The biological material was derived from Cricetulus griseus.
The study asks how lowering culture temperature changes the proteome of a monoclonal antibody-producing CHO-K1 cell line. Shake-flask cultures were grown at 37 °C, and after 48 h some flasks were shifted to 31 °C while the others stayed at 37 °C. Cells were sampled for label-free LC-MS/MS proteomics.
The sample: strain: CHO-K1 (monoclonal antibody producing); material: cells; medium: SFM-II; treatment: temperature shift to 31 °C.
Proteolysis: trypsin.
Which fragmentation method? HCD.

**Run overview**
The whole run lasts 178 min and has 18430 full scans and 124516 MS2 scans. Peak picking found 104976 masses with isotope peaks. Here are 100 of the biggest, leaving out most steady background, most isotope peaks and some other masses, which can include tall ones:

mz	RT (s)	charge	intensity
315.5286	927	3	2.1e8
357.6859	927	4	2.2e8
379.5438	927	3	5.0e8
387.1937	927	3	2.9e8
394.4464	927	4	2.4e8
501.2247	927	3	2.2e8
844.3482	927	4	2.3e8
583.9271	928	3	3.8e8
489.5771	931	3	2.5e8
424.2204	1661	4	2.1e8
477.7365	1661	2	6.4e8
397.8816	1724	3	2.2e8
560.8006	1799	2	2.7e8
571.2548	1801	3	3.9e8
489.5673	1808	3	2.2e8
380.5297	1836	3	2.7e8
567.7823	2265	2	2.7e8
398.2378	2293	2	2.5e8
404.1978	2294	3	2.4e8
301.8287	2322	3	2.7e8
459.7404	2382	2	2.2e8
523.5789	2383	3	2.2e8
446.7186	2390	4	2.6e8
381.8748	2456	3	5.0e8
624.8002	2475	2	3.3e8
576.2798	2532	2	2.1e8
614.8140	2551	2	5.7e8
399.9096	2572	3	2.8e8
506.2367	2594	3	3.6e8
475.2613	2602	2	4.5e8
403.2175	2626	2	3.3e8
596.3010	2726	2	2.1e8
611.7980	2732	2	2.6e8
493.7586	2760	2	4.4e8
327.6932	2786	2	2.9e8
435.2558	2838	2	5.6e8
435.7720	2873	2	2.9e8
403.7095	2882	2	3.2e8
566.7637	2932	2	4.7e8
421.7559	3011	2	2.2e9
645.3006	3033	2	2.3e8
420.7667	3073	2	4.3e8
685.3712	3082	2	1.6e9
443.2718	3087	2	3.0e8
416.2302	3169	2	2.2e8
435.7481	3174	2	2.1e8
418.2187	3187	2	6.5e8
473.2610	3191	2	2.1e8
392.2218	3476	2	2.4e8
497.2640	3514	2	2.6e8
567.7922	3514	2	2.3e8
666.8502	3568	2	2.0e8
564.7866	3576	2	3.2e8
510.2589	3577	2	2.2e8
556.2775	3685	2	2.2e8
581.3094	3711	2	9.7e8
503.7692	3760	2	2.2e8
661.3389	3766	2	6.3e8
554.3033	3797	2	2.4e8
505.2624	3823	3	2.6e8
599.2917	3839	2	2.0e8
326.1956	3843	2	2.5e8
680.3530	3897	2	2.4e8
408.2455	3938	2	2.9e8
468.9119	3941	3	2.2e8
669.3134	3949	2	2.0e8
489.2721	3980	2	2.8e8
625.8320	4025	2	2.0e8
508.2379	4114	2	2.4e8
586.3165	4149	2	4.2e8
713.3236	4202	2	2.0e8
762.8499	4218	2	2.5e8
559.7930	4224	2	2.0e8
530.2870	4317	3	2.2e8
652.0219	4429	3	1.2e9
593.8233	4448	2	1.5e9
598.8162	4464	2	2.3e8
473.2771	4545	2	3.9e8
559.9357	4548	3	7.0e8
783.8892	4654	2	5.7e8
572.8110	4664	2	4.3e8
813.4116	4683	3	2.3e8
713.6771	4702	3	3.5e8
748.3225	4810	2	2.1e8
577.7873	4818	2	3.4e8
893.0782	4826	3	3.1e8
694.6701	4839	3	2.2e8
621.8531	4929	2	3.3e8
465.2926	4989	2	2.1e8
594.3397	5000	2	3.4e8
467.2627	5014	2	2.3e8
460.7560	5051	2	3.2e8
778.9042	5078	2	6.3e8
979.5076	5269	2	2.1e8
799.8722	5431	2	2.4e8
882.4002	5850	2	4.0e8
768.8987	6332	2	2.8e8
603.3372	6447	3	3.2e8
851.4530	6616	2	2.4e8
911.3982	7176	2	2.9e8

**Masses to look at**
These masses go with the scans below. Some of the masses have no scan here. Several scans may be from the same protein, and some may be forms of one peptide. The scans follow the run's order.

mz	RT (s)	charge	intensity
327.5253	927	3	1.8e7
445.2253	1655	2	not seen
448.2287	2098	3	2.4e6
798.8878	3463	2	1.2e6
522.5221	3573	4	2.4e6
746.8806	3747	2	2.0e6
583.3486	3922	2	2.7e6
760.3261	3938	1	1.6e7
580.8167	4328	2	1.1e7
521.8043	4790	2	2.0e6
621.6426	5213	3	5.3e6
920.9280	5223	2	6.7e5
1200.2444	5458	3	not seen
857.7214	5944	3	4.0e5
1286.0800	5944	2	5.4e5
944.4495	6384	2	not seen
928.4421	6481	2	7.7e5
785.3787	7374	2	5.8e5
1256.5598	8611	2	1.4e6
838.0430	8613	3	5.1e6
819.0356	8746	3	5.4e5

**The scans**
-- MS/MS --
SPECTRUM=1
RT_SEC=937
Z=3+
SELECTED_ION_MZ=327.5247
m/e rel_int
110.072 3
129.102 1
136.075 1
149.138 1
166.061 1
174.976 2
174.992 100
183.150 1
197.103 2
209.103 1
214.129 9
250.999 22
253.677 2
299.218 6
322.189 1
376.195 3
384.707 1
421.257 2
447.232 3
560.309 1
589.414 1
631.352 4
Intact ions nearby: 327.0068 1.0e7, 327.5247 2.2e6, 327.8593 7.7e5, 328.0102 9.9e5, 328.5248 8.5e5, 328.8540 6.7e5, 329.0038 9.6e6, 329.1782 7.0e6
Proposed peptide: VIHAIANSR
Assignment confidence: fairly confident
Runners-up: nothing close
Fragment ions: imm H 110.072, y3 376.195, y7^2 384.707, b4 421.257, y4 447.232, y5 560.309, y6 631.352

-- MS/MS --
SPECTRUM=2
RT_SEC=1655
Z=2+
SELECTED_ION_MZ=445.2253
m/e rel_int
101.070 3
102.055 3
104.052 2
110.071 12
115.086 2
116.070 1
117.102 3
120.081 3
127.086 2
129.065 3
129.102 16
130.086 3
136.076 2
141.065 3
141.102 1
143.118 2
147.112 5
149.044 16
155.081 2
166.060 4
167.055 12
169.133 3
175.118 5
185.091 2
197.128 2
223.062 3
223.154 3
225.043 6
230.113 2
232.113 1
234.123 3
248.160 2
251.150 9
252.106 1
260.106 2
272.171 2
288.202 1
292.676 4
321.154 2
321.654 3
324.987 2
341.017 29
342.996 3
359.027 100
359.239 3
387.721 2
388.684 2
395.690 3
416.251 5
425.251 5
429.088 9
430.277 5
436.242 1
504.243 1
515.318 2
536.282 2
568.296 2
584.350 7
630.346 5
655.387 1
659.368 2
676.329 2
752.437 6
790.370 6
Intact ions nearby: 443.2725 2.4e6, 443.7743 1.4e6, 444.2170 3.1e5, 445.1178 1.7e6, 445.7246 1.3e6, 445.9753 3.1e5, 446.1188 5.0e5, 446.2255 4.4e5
Proposed peptide: VC[Carbamidomethyl]DVPTAK
Assignment confidence: fairly confident
Runners-up: nothing close
Fragment ions: y1-H2O 129.102, y1-NH3 130.086, y1 147.112, a2 232.113, b2 260.106, y7^2 395.690, y4 416.251, y5 515.318, y6 630.346, y7 790.370

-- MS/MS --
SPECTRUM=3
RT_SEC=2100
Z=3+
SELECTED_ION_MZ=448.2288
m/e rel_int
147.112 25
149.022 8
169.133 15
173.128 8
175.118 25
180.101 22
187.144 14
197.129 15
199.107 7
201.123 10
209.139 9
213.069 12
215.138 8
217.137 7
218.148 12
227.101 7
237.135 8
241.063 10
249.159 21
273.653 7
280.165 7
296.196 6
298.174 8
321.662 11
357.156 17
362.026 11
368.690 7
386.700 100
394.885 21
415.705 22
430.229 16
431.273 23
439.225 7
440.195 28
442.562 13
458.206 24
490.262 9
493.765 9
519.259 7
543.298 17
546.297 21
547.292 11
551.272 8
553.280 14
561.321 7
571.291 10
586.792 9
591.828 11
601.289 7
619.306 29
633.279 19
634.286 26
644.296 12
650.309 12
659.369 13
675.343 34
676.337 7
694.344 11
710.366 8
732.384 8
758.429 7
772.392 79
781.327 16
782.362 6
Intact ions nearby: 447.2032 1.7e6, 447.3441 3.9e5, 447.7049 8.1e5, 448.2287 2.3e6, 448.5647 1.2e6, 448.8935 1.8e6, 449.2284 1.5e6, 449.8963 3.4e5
Proposed peptide: C[Carbamidomethyl]PVTIPEDQRK
Assignment confidence: confident
Runners-up: nothing close
Fragment ions: y1 147.112, internal-PV-CO 169.133, internal-VT-CO 173.128, internal-TI-CO 187.144, internal-PV 197.129, internal-PE-CO 199.107, internal-VT 201.123, internal-TI 215.138, internal-PE 227.101, y4^2 273.653, internal-PVT-H2O 280.165, internal-PVT 298.174, b3 357.156, y6^2 386.700, y10^3 394.885, y3 431.273, b4-H2O 440.195, b4 458.206, y8^2 493.765, y9^2 543.298, y4 546.297, b5-H2O 553.280, b5 571.291, y10^2 591.828, y5 675.343, y6 772.392

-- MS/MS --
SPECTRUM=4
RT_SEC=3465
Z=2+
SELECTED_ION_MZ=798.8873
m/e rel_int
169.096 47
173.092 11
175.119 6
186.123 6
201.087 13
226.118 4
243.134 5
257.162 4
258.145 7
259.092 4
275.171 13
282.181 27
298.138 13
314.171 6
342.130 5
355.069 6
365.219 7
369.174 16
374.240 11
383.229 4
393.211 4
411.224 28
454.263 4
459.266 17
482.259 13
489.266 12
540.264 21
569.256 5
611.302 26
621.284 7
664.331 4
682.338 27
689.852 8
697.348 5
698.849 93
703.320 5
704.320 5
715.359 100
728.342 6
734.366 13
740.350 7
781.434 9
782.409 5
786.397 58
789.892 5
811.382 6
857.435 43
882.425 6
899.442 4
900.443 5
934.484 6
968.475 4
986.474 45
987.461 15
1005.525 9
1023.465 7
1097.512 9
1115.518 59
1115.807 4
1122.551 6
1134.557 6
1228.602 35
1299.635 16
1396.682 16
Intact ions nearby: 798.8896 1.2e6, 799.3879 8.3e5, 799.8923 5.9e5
Proposed peptide: AEPALEEAAPEDVQK
Assignment confidence: confident
Runners-up: nothing close
Fragment ions: internal-PA 169.096, a2 173.092, b2 201.087, internal-LE 243.134, y2-H2O 257.162, y2-NH3 258.145, internal-EE 259.092, y2 275.171, internal-PAL 282.181, b3 298.138, internal-ALE 314.171, internal-PED 342.130, b4 369.174, y3 374.240, internal-EPAL 411.224, a5 454.263, b5 482.259, y4 489.266, internal-PALEE 540.264, internal-PEDVQ 569.256, b6 611.302, y6-H2O 697.348, y13^2 698.849, y6 715.359, b7 740.350, y7 786.397, p-H2O^2 789.892, b8 811.382, y8 857.435, b9 882.425, y9-H2O 968.475, y9 986.474, y10-H2O 1097.512, y10 1115.518, y11 1228.602, y12 1299.635, y13 1396.682

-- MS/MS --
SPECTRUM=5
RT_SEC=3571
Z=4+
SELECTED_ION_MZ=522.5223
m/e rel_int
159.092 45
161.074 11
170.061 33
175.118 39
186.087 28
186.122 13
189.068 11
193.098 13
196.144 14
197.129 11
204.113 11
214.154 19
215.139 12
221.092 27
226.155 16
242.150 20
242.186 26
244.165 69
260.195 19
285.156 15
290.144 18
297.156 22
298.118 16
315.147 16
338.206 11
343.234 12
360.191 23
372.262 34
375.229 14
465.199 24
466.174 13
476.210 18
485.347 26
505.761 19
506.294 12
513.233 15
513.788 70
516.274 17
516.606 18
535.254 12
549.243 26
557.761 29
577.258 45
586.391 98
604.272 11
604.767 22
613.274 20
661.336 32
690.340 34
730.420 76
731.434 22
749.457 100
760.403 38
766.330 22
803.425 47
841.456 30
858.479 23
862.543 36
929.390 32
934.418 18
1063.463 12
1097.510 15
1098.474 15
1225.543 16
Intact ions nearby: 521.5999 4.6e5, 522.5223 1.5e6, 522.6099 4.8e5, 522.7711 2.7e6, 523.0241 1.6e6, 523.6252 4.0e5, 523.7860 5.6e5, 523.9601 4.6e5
Proposed peptide: YGMNPHQTPAQLYTLKPK
Assignment confidence: confident
Runners-up: nothing close
Fragment ions: a2 193.098, b2 221.092, y2-H2O 226.155, y2 244.165, internal-PAQ 297.156, internal-TLK 343.234, y3 372.262, y6^2 375.229, b8^2 465.199, b4 466.174, y4 485.347, internal-YTLK 506.294, b10^2 549.243, y5 586.391, b11-H2O^2 604.272, b11-NH3^2 604.767, b11^2 613.274, y6-H2O 731.434, y6 749.457, y7 862.543, b8 929.390, b11 1225.543
Apparently also in the isolation window: QLLLTADDR [z=2] - y1 175.118, b2 242.150, y2 290.144, y4 476.210, y5 577.258, y6 690.340, y7 803.425

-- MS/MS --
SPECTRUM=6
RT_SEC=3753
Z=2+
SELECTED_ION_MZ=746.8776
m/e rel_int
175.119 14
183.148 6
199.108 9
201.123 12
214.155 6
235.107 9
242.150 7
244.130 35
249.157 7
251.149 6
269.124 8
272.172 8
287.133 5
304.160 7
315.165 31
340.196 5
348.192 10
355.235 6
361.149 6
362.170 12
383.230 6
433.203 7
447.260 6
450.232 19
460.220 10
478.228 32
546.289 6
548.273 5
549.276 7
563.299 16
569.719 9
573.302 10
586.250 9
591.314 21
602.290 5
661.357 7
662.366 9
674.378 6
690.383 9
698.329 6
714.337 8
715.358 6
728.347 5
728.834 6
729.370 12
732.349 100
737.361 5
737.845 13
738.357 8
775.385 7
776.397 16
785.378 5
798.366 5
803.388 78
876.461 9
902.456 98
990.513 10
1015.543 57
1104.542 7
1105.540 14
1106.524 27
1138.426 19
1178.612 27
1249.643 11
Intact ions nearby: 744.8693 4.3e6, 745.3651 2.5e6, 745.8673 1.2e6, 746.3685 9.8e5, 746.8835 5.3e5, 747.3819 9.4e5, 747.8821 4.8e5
Proposed peptide: SGVAYIVAPSGSAADK
Assignment confidence: fairly confident
Runners-up: nothing close
Fragment ions: internal-AY 235.107, b3 244.130, internal-GSAA 287.133, b4 315.165, internal-AYI 348.192, internal-VAYI 447.260, a5 450.232, b5-H2O 460.220, b5 478.228, y6 548.273, b6-H2O 573.302, b6 591.314, b7 690.383, y8-H2O 714.337, y8 732.349, y9-H2O 785.378, y9 803.388, y10 902.456, y11 1015.543, y12 1178.612, y13 1249.643

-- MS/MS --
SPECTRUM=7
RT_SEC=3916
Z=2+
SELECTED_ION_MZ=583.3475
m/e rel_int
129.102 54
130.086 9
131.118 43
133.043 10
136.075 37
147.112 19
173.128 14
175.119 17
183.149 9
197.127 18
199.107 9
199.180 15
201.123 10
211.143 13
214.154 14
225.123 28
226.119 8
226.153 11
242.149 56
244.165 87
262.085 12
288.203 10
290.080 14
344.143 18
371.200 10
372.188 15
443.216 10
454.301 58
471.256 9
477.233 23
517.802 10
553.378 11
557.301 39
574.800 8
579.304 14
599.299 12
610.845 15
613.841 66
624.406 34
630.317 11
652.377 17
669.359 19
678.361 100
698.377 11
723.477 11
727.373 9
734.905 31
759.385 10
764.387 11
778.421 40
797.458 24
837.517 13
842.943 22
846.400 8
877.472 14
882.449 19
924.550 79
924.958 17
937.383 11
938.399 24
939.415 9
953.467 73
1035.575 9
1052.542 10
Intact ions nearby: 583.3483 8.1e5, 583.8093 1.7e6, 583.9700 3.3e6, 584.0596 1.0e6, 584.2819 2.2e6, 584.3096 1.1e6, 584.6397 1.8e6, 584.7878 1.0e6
Proposed peptide: LQSNVAVPIPK
Assignment confidence: confident
Runners-up: nothing close
Fragment ions: y1-H2O 129.102, y1-NH3 130.086, y1 147.112, a2 214.154, b2-NH3 225.123, y2-H2O 226.153, b2 242.149, y2 244.165, internal-SNVA 372.188, y4 454.301, y10-H2O^2 517.802, y6 624.406, y7 723.477, y8 837.517, y9 924.550, y10-NH3 1035.575
Apparently also in the isolation window: VGVVDEVVPEDQIHSK [z=3] - y3 371.200, b6 599.299, y6 727.373, y8 953.467

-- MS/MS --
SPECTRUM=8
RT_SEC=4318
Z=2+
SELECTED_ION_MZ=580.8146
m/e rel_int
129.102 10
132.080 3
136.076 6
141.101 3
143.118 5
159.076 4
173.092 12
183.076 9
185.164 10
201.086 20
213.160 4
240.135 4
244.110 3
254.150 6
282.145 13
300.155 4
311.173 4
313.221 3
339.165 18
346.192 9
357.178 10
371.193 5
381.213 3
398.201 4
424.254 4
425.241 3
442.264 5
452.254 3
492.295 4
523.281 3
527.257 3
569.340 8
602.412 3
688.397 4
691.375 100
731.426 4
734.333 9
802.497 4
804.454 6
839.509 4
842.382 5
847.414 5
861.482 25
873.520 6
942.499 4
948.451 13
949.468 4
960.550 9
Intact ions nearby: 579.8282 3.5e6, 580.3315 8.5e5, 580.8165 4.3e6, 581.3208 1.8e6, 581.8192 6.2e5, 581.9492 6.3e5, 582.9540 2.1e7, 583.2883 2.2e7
Proposed peptide: EAVGIPAAASFK
Assignment confidence: confident
Runners-up: nothing close
Fragment ions: y1-H2O 129.102, internal-AS 159.076, a2 173.092, b2-H2O 183.076, b2 201.086, internal-PAA 240.135, b3-H2O 282.145, b3 300.155, internal-PAAA 311.173, b4-H2O 339.165, y7^2 346.192, b4 357.178, y3 381.213, internal-PAAAS 398.201, y4 452.254, y7 691.375, y8 804.454, y9 861.482, y10 960.550

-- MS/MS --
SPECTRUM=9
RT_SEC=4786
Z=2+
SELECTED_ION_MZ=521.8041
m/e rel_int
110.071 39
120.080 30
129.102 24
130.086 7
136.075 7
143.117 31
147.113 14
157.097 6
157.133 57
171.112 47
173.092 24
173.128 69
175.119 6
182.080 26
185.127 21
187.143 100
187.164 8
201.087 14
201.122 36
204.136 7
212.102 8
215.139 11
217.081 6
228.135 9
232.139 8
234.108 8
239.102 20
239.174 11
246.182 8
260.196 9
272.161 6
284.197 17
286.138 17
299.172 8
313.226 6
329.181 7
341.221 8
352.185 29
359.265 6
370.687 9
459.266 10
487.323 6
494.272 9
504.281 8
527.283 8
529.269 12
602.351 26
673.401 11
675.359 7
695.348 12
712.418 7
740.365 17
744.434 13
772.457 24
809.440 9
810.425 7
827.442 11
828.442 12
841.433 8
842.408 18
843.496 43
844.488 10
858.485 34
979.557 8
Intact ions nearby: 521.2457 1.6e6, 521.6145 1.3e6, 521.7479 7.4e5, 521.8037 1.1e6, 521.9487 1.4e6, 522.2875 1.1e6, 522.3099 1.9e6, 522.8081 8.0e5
Proposed peptide: ALNAWQLVK
Assignment confidence: confident
Runners-up: nothing close
Fragment ions: y1-H2O 129.102, y1-NH3 130.086, y1 147.113, a2 157.133, b2 185.127, y2 246.182, b3 299.172, y3 359.265, y4 487.323, y5 673.401, y6 744.434, y7 858.485

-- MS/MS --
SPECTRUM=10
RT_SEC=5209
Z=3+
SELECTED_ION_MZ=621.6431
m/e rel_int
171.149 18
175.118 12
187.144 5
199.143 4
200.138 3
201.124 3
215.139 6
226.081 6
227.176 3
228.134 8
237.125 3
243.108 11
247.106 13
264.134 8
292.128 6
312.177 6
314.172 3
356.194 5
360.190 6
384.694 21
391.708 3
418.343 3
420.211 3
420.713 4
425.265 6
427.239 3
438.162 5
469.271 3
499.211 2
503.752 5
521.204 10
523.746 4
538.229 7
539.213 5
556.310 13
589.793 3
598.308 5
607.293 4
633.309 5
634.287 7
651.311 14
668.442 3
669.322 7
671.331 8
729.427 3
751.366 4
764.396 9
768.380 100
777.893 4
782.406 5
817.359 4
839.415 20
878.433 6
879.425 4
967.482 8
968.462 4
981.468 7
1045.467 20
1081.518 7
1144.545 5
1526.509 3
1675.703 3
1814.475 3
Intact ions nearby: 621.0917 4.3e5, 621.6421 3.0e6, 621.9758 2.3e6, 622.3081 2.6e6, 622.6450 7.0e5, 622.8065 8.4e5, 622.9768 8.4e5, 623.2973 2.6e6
Proposed peptide: QYYTLLNQAPDMLHR
Assignment confidence: confident
Runners-up: nothing close
Fragment ions: y1 175.118, internal-TL-CO 187.144, internal-LN-CO 200.138, internal-TL 215.139, internal-LL 227.176, internal-LN 228.134, internal-NQ 243.108, a2 264.134, b2 292.128, y2 312.177, internal-LNQ 356.194, y6^2 384.694, y7^2 420.211, y3 425.265, b3-NH3 438.162, b4-H2O 538.229, b4-NH3 539.213, b5-H2O 651.311, b5 669.322, y5 671.331, b6-H2O 764.396, y6 768.380, y13-NH3^2 777.893, b6 782.406, y7 839.415, b7-H2O 878.433, b7-NH3 879.425, y8 967.482, y9 1081.518

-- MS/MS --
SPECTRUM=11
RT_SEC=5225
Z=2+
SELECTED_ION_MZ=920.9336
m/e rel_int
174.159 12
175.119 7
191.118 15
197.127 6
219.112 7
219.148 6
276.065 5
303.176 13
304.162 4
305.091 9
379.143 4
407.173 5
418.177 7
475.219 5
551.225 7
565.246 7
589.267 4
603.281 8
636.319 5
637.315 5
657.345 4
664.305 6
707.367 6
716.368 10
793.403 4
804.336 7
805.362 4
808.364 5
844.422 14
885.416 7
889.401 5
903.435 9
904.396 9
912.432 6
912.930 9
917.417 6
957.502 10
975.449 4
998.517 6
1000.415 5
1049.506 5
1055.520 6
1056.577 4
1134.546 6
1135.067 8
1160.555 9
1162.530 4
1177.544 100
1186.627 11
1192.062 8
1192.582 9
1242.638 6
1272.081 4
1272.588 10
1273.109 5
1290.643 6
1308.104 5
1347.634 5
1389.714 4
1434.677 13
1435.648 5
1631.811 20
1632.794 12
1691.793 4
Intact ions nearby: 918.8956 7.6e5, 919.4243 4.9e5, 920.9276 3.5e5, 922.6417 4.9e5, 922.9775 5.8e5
Proposed peptide: VFC[Carbamidomethyl]SGIPYLNQEEER
Assignment confidence: fairly confident
Runners-up: nothing close
Fragment ions: y1 175.119, a2 219.148, y2 304.162, internal-C[Carbamidomethyl]SG 305.091, b3 407.173, b5 551.225, y9^2 589.267, y10-NH3^2 637.315, b6 664.305, y6 804.336, p-NH3^2 912.432, p-NH3^2 13C 912.930, y7 917.417, b10-NH3 1134.546, y9 1177.544, y10 1290.643, y11 1347.634, y12 1434.677

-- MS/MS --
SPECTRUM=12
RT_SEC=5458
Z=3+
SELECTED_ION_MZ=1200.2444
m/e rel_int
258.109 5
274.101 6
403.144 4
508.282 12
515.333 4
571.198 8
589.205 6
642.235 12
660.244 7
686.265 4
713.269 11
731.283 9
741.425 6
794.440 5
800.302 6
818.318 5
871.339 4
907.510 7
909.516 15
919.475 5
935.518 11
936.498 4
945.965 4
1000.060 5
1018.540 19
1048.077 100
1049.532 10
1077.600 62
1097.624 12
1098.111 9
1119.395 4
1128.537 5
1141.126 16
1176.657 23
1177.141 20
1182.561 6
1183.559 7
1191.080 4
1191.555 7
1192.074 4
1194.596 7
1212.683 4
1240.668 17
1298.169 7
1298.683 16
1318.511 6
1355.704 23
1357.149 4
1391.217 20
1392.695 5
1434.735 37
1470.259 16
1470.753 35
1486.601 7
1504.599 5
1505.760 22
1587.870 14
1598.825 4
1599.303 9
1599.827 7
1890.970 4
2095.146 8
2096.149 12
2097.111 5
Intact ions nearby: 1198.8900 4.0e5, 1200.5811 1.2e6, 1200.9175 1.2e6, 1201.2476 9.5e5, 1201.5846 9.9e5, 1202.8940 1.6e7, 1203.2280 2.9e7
Proposed peptide: SEGEGEAASADDGAASVPGAGPKPWQVPAPAPEVQIR
Assignment confidence: confident
Runners-up: nothing close
Fragment ions: internal-GEA 258.109, b3 274.101, b4 403.144, y4 515.333, b6-H2O 571.198, b6 589.205, b7-H2O 642.235, b7 660.244, b8-H2O 713.269, b8 731.283, y6 741.425, y14^2 794.440, b9-H2O 800.302, b9 818.318, b10-H2O 871.339, y8 909.516, y17^2 935.518, y20^2 1048.077, y10 1077.600, y21^2 1097.624, b12 1119.395, y22^2 1141.126, y11 1176.657, p-NH3^3 1194.596, y25^2 1240.668, y26^2 1298.169, b15 1318.511, y27^2 1355.704, y28^2 1391.217, y29^2 1434.735, y30^2 1470.259, y30^2 13C 1470.753, b17-H2O 1486.601, b17 1504.599, y31^2 1505.760, y14 1587.870, y33^2 1598.825, y20 2095.146, y20 13C 2096.149

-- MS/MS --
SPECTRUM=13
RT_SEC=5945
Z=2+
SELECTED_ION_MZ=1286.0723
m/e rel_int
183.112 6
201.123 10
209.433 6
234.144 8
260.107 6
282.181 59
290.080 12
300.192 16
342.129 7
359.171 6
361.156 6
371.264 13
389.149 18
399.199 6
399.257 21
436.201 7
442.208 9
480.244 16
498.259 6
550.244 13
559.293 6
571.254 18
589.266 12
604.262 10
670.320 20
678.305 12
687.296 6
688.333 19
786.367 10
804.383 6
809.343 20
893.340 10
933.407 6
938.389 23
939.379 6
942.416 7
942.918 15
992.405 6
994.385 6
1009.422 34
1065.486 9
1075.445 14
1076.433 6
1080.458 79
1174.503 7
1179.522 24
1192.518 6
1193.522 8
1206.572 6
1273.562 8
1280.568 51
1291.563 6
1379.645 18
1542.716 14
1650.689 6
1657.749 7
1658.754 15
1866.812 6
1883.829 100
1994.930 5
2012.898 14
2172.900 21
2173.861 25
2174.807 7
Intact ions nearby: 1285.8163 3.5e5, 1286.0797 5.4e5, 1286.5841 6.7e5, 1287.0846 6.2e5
Proposed peptide: VTVVC[Carbamidomethyl]EPEDYVTVAAEMQNSDSK
Assignment confidence: confident
Runners-up: nothing close
Fragment ions: b2-H2O 183.112, b2 201.123, y2 234.144, internal-VC[Carbamidomethyl] 260.107, b3-H2O 282.181, internal-C[Carbamidomethyl]E 290.080, b3 300.192, internal-PED 342.129, internal-VVC[Carbamidomethyl] 359.171, a4 371.264, internal-VC[Carbamidomethyl]E 389.149, b4 399.257, y4 436.201, y5 550.244, b5 559.293, internal-PEDYV 604.262, b6-H2O 670.320, y6 678.305, b6 688.333, y7 809.343, y17-H2O^2 933.407, y8 938.389, y17^2 942.416, y17^2 13C 942.918, y9-NH3 992.405, y9 1009.422, y10 1080.458, b10-H2O 1174.503, y11 1179.522, b10 1192.518, b10 13C 1193.522, b11-H2O 1273.562, y12 1280.568, y13 1379.645, y14 1542.716, y15 1657.749, y15 13C 1658.754, y17-NH3 1866.812, y17 1883.829, y19 2172.900

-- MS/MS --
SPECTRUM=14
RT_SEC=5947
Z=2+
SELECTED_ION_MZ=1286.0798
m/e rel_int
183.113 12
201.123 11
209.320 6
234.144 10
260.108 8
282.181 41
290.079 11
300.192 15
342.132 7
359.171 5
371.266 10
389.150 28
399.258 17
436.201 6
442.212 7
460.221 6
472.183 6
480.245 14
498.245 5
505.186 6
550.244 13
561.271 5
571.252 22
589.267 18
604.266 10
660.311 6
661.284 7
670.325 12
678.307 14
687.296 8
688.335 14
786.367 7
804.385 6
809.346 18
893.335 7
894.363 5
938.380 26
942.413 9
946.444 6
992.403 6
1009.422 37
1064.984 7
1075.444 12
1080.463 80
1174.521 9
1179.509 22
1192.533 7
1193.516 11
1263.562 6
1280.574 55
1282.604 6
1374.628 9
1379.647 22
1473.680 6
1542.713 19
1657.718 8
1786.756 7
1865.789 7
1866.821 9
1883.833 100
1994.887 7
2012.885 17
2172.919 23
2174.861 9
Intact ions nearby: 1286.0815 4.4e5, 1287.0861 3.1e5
Same precursor as scan 13 and at about the same time. Shared peaks include that scan's y11, y12, y13, y14, y15, y17, y17^2 and y19.
Proposed peptide: VTVVC[Carbamidomethyl]EPEDYVTVAAEMQNSDSK
Assignment confidence: confident
Runners-up: nothing close
Fragment ions: b2-H2O 183.113, b2 201.123, y2 234.144, b3-H2O 282.181, internal-C[Carbamidomethyl]E 290.079, b3 300.192, internal-VVC[Carbamidomethyl] 359.171, a4 371.266, internal-VC[Carbamidomethyl]E 389.150, b4 399.258, y4 436.201, internal-TVVC[Carbamidomethyl] 460.221, y5 550.244, y6-NH3 661.284, b6-H2O 670.325, y6 678.307, b6 688.335, y7 809.346, y8 938.380, y17^2 942.413, y9-NH3 992.403, y9 1009.422, y10 1080.463, b10-H2O 1174.521, y11 1179.509, b10 1192.533, y12-NH3 1263.562, y12 1280.574, b12-H2O 1374.628, y13 1379.647, b13-H2O 1473.680, y14 1542.713, y15 1657.718, y16 1786.756, y17-H2O 1865.789, y17-NH3 1866.821, y17 1883.833, y18-H2O 1994.887, y18 2012.885, y19 2172.919

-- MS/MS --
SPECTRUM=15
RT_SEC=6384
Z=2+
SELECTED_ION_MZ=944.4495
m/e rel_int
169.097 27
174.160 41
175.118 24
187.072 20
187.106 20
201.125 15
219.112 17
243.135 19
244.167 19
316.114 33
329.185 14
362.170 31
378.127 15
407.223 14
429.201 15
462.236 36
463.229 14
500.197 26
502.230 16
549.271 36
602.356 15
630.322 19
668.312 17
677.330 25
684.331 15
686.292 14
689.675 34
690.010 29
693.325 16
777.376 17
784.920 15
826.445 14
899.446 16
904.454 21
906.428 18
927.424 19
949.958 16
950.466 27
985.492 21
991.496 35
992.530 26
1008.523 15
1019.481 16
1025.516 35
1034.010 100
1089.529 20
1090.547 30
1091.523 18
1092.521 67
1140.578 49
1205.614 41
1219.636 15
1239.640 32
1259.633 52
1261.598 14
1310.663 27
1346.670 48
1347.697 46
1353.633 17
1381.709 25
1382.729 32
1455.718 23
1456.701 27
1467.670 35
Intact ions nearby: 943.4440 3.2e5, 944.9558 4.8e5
Proposed peptide: DVFASYLTSNIQSPSMK
Assignment confidence: fairly confident
Runners-up: nothing close
Fragment ions: a2 187.106, b3 362.170, y4 462.236, b5-H2O 502.230, y5 549.271, y6 677.330, y8 904.454, y9 991.496, y10 1092.521, y11 1205.614, y13 1455.718

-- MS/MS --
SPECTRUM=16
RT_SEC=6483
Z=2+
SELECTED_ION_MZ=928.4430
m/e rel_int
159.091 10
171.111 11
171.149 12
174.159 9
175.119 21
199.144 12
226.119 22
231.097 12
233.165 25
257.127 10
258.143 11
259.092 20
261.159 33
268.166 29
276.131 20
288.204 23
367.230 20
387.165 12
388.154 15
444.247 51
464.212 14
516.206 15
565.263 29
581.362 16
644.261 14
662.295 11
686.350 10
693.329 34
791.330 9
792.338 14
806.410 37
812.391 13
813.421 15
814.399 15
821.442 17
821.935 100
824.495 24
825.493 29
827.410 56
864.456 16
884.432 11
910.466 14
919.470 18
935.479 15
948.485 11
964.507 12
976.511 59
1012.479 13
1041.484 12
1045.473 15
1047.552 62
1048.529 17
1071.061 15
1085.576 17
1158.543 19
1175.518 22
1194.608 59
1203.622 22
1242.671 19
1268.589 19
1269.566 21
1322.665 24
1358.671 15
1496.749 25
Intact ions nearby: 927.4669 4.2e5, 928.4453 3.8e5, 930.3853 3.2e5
Proposed peptide: EEFQQFAGILQTGMEK
Assignment confidence: confident
Runners-up: nothing close
Fragment ions: a2 231.097, y2-H2O 258.143, b2 259.092, internal-FAG 276.131, b3-H2O 388.154, y4 464.212, b4-H2O 516.206, y5 565.263, b5-H2O 644.261, y6 693.329, b6-H2O 791.330, y7 806.410, y9 976.511, y10 1047.552, y11 1194.608, y12 1322.665

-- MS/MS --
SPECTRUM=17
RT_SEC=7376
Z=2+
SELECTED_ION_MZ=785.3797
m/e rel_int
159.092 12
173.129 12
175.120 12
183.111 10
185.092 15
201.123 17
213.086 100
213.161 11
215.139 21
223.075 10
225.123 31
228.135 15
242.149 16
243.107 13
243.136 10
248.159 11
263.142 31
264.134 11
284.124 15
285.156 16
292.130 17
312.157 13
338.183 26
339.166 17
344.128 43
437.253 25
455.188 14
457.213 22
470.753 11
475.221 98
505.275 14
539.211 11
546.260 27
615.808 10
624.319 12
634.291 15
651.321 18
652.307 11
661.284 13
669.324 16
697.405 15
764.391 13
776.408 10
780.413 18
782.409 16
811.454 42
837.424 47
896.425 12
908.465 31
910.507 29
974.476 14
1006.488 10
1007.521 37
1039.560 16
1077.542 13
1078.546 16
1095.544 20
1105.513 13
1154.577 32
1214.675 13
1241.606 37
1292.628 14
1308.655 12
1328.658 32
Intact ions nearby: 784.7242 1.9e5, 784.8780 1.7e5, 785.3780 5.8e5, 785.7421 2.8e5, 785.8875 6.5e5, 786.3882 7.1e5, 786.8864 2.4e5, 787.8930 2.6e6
Relative to scan 10, this peptide measures about 293.16 Da lighter. Shared peaks include scan 10's b2, b5 and b6. Moved by the same mass: that scan's y6 to 475.221 (y4 here), y7 to 546.260 (y5 here).
Proposed peptide: QYYTLLNQAPDML
Assignment confidence: confident
Runners-up: nothing close
Fragment ions: y2 263.142, a2 264.134, internal-APD 284.124, b2 292.130, internal-PDM 344.128, b3 455.188, y4-H2O 457.213, y4 475.221, b4-NH3 539.211, y5 546.260, b5-H2O 651.321, b5 669.324, b6-H2O 764.391, b6 782.409, b8-H2O 1006.488, b9-H2O 1077.542, b9-H2O 13C 1078.546, b9 1095.544

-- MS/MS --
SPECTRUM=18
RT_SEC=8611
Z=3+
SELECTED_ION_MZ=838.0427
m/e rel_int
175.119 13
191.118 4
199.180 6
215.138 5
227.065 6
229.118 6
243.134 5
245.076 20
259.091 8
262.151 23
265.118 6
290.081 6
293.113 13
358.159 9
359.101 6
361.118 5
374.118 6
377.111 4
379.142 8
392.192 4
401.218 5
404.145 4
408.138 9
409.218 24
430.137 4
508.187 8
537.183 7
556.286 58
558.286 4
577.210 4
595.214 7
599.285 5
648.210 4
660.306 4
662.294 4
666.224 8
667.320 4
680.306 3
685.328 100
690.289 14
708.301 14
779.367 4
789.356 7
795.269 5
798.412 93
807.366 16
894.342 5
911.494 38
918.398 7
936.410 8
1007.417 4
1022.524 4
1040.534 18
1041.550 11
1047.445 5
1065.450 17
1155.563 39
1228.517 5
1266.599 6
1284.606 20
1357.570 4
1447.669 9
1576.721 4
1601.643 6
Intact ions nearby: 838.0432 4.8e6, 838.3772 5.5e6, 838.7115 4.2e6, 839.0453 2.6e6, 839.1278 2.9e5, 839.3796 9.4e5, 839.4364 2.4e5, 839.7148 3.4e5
Proposed peptide: FAC[Carbamidomethyl]ESIVEEYEDELIEFFSR
Assignment confidence: confident
Runners-up: nothing close
Fragment ions: y1 175.119, a2 191.118, internal-EL-CO 215.138, internal-ED-H2O 227.065, internal-VE 229.118, internal-EL 243.134, internal-ED 245.076, internal-EE 259.091, y2 262.151, internal-EY-CO 265.118, internal-C[Carbamidomethyl]E 290.081, internal-EY 293.113, internal-VEE 358.159, internal-C[Carbamidomethyl]ES-H2O 359.101, internal-AC[Carbamidomethyl]E 361.118, internal-EDE 374.118, internal-C[Carbamidomethyl]ES 377.111, b3 379.142, y3-NH3 392.192, internal-YED 408.138, y3 409.218, b4 508.187, internal-EYED 537.183, y4 556.286, b5-H2O 577.210, b5 595.214, y5-H2O 667.320, a6 680.306, y5 685.328, b6-H2O 690.289, b6 708.301, a7 779.367, b7-H2O 789.356, y6 798.412, b7 807.366, y7 911.494, b8-H2O 918.398, b8 936.410, y8-H2O 1022.524, y8 1040.534, b9-H2O 1047.445, b9 1065.450, y9 1155.563, b10 1228.517, y10-H2O 1266.599, y10 1284.606, b11 1357.570, y11 1447.669, y12 1576.721

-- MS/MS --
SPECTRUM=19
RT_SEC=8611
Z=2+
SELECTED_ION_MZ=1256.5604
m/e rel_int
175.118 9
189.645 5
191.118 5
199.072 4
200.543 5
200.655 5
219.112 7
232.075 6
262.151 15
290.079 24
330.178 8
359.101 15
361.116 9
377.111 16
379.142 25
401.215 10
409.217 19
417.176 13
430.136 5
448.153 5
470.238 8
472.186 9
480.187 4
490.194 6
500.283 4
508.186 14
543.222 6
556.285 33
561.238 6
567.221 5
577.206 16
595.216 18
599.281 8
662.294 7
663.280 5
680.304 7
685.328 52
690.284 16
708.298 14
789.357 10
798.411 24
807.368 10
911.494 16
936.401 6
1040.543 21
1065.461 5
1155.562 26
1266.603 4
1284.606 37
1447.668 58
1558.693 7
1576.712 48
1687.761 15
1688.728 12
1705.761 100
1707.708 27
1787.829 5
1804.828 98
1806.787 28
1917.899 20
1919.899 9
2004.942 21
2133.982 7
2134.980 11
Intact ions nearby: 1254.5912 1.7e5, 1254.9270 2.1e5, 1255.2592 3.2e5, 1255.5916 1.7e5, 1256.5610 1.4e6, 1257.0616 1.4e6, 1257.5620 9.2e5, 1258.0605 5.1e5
Same neutral mass as scan 18, in a different charge state and at about the same time. Recurring here: that scan's y5, y6, y7, y8, y9, y10, y11 and y12.
Proposed peptide: FAC[Carbamidomethyl]ESIVEEYEDELIEFFSR
Assignment confidence: confident
Runners-up: nothing close
Fragment ions: y1 175.118, a2 191.118, b2 219.112, internal-AC[Carbamidomethyl] 232.075, y2 262.151, internal-C[Carbamidomethyl]E 290.079, internal-C[Carbamidomethyl]ES-H2O 359.101, internal-AC[Carbamidomethyl]E 361.116, internal-C[Carbamidomethyl]ES 377.111, b3 379.142, y3 409.217, a4 480.187, internal-C[Carbamidomethyl]ESI 490.194, b4 508.186, y4 556.285, a5 567.221, b5-H2O 577.206, b5 595.216, a6 680.304, y5 685.328, b6-H2O 690.284, b6 708.298, b7-H2O 789.357, y6 798.411, b7 807.368, y7 911.494, b8 936.401, y8 1040.543, b9 1065.461, y9 1155.562, y10-H2O 1266.603, y10 1284.606, y11 1447.668, y12-H2O 1558.693, y12 1576.712, y13-H2O 1687.761, y13-NH3 1688.728, y13 1705.761, y14 1804.828, y15 1917.899, y16 2004.942, y17 2133.982, y17 13C 2134.980

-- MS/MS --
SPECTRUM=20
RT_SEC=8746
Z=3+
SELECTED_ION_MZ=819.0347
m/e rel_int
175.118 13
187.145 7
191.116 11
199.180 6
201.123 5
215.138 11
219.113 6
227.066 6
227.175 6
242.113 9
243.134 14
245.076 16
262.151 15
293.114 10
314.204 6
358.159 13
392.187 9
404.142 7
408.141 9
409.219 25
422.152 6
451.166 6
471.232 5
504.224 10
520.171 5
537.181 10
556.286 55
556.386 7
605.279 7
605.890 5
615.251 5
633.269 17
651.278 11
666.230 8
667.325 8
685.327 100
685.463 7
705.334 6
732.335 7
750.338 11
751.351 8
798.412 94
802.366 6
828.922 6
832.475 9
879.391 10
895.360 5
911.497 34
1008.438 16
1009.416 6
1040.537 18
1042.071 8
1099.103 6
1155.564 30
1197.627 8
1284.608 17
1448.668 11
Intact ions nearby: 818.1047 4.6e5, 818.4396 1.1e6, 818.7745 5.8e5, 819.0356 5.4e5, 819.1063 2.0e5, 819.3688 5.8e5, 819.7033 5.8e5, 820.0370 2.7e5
Relative to scan 19, the neutral mass is about 57.02 Da lighter. Recurring here: scan 19's y3, y4, y5, y6, y7, y8, y9 and y10. Moved by the same mass: that scan's b4 to 451.166, b6 to 651.278, b7 to 750.338, b8 to 879.391, b9 to 1008.438.
Proposed peptide: FACESIVEEYEDELIEFFSR
Assignment confidence: confident
Runners-up: nothing close
Fragment ions: y1 175.118, a2 191.116, internal-LI-CO 199.180, internal-SI 201.123, internal-EL-CO 215.138, b2 219.113, internal-ED-H2O 227.066, internal-LI 227.175, internal-EL 243.134, internal-ED 245.076, y2 262.151, internal-EY 293.114, internal-VEE 358.159, y3-NH3 392.187, internal-EEY-H2O 404.142, internal-YED 408.141, y3 409.219, internal-EEY 422.152, b4 451.166, internal-EYED 537.181, y4 556.286, b6-H2O 633.269, b6 651.278, y5-H2O 667.325, y5 685.327, b7-H2O 732.335, b7 750.338, y6 798.412, b8 879.391, y7 911.497, b9 1008.438, y8 1040.537, y9 1155.564, y10 1284.608

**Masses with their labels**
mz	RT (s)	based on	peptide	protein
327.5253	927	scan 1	VIHAIANSR	Parn
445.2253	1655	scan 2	VC[Carbamidomethyl]DVPTAK	Atic
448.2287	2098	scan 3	C[Carbamidomethyl]PVTIPEDQRK	Parn
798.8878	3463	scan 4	AEPALEEAAPEDVQK	G3bp1
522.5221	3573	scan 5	YGMNPHQTPAQLYTLKPK	Atic
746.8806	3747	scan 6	SGVAYIVAPSGSAADK	Atic
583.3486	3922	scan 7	LQSNVAVPIPK	Cryz
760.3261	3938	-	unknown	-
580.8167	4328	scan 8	EAVGIPAAASFK	Atic
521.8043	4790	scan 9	ALNAWQLVK	Atic
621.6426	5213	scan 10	QYYTLLNQAPDMLHR	G3bp1
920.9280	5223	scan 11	VFC[Carbamidomethyl]SGIPYLNQEEER	Parn
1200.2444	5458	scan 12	SEGEGEAASADDGAASVPGAGPKPWQVPAPAPEVQIR	Babam1
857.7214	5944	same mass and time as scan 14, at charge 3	VTVVC[Carbamidomethyl]EPEDYVTVAAEMQNSDSK	Atic
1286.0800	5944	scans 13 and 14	VTVVC[Carbamidomethyl]EPEDYVTVAAEMQNSDSK	Atic
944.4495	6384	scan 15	DVFASYLTSNIQSPSMK	Zinc finger CCHC domain-containing protein 8 (A0A061I7G8)
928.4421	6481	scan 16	EEFQQFAGILQTGMEK	Cryz
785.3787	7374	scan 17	QYYTLLNQAPDML	G3bp1
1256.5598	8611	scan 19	FAC[Carbamidomethyl]ESIVEEYEDELIEFFSR	Cnpy2
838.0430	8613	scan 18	FAC[Carbamidomethyl]ESIVEEYEDELIEFFSR	Cnpy2
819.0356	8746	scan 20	FACESIVEEYEDELIEFFSR	Cnpy2

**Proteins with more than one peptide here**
- Scans 1, 3 and 11: 3 peptides of Poly(A)-specific ribonuclease PARN (Parn, A0A9J7GF52). These scans cover residues 126-140, 162-172 and 266-274 of its 656 residues.
- Scans 2, 5, 6, 8, 9, 13 and 14: 6 peptides of Bifunctional purine biosynthesis protein ATIC (Atic, G3I1V4). These scans cover residues 142-164, 208-225, 243-251, 255-266, 324-331 and 554-569 of its 592 residues.
- Scans 4, 10 and 17: 3 peptides of Ras GTPase-activating protein-binding protein 1 (G3bp1, A0A9J7JVX0). These scans cover residues 18-32 and 214-228 of its 465 residues.
- Scans 7 and 16: 2 peptides of Quinone oxidoreductase (Cryz, A0A061INT9). These scans cover residues 24-34 and 277-292 of its 329 residues.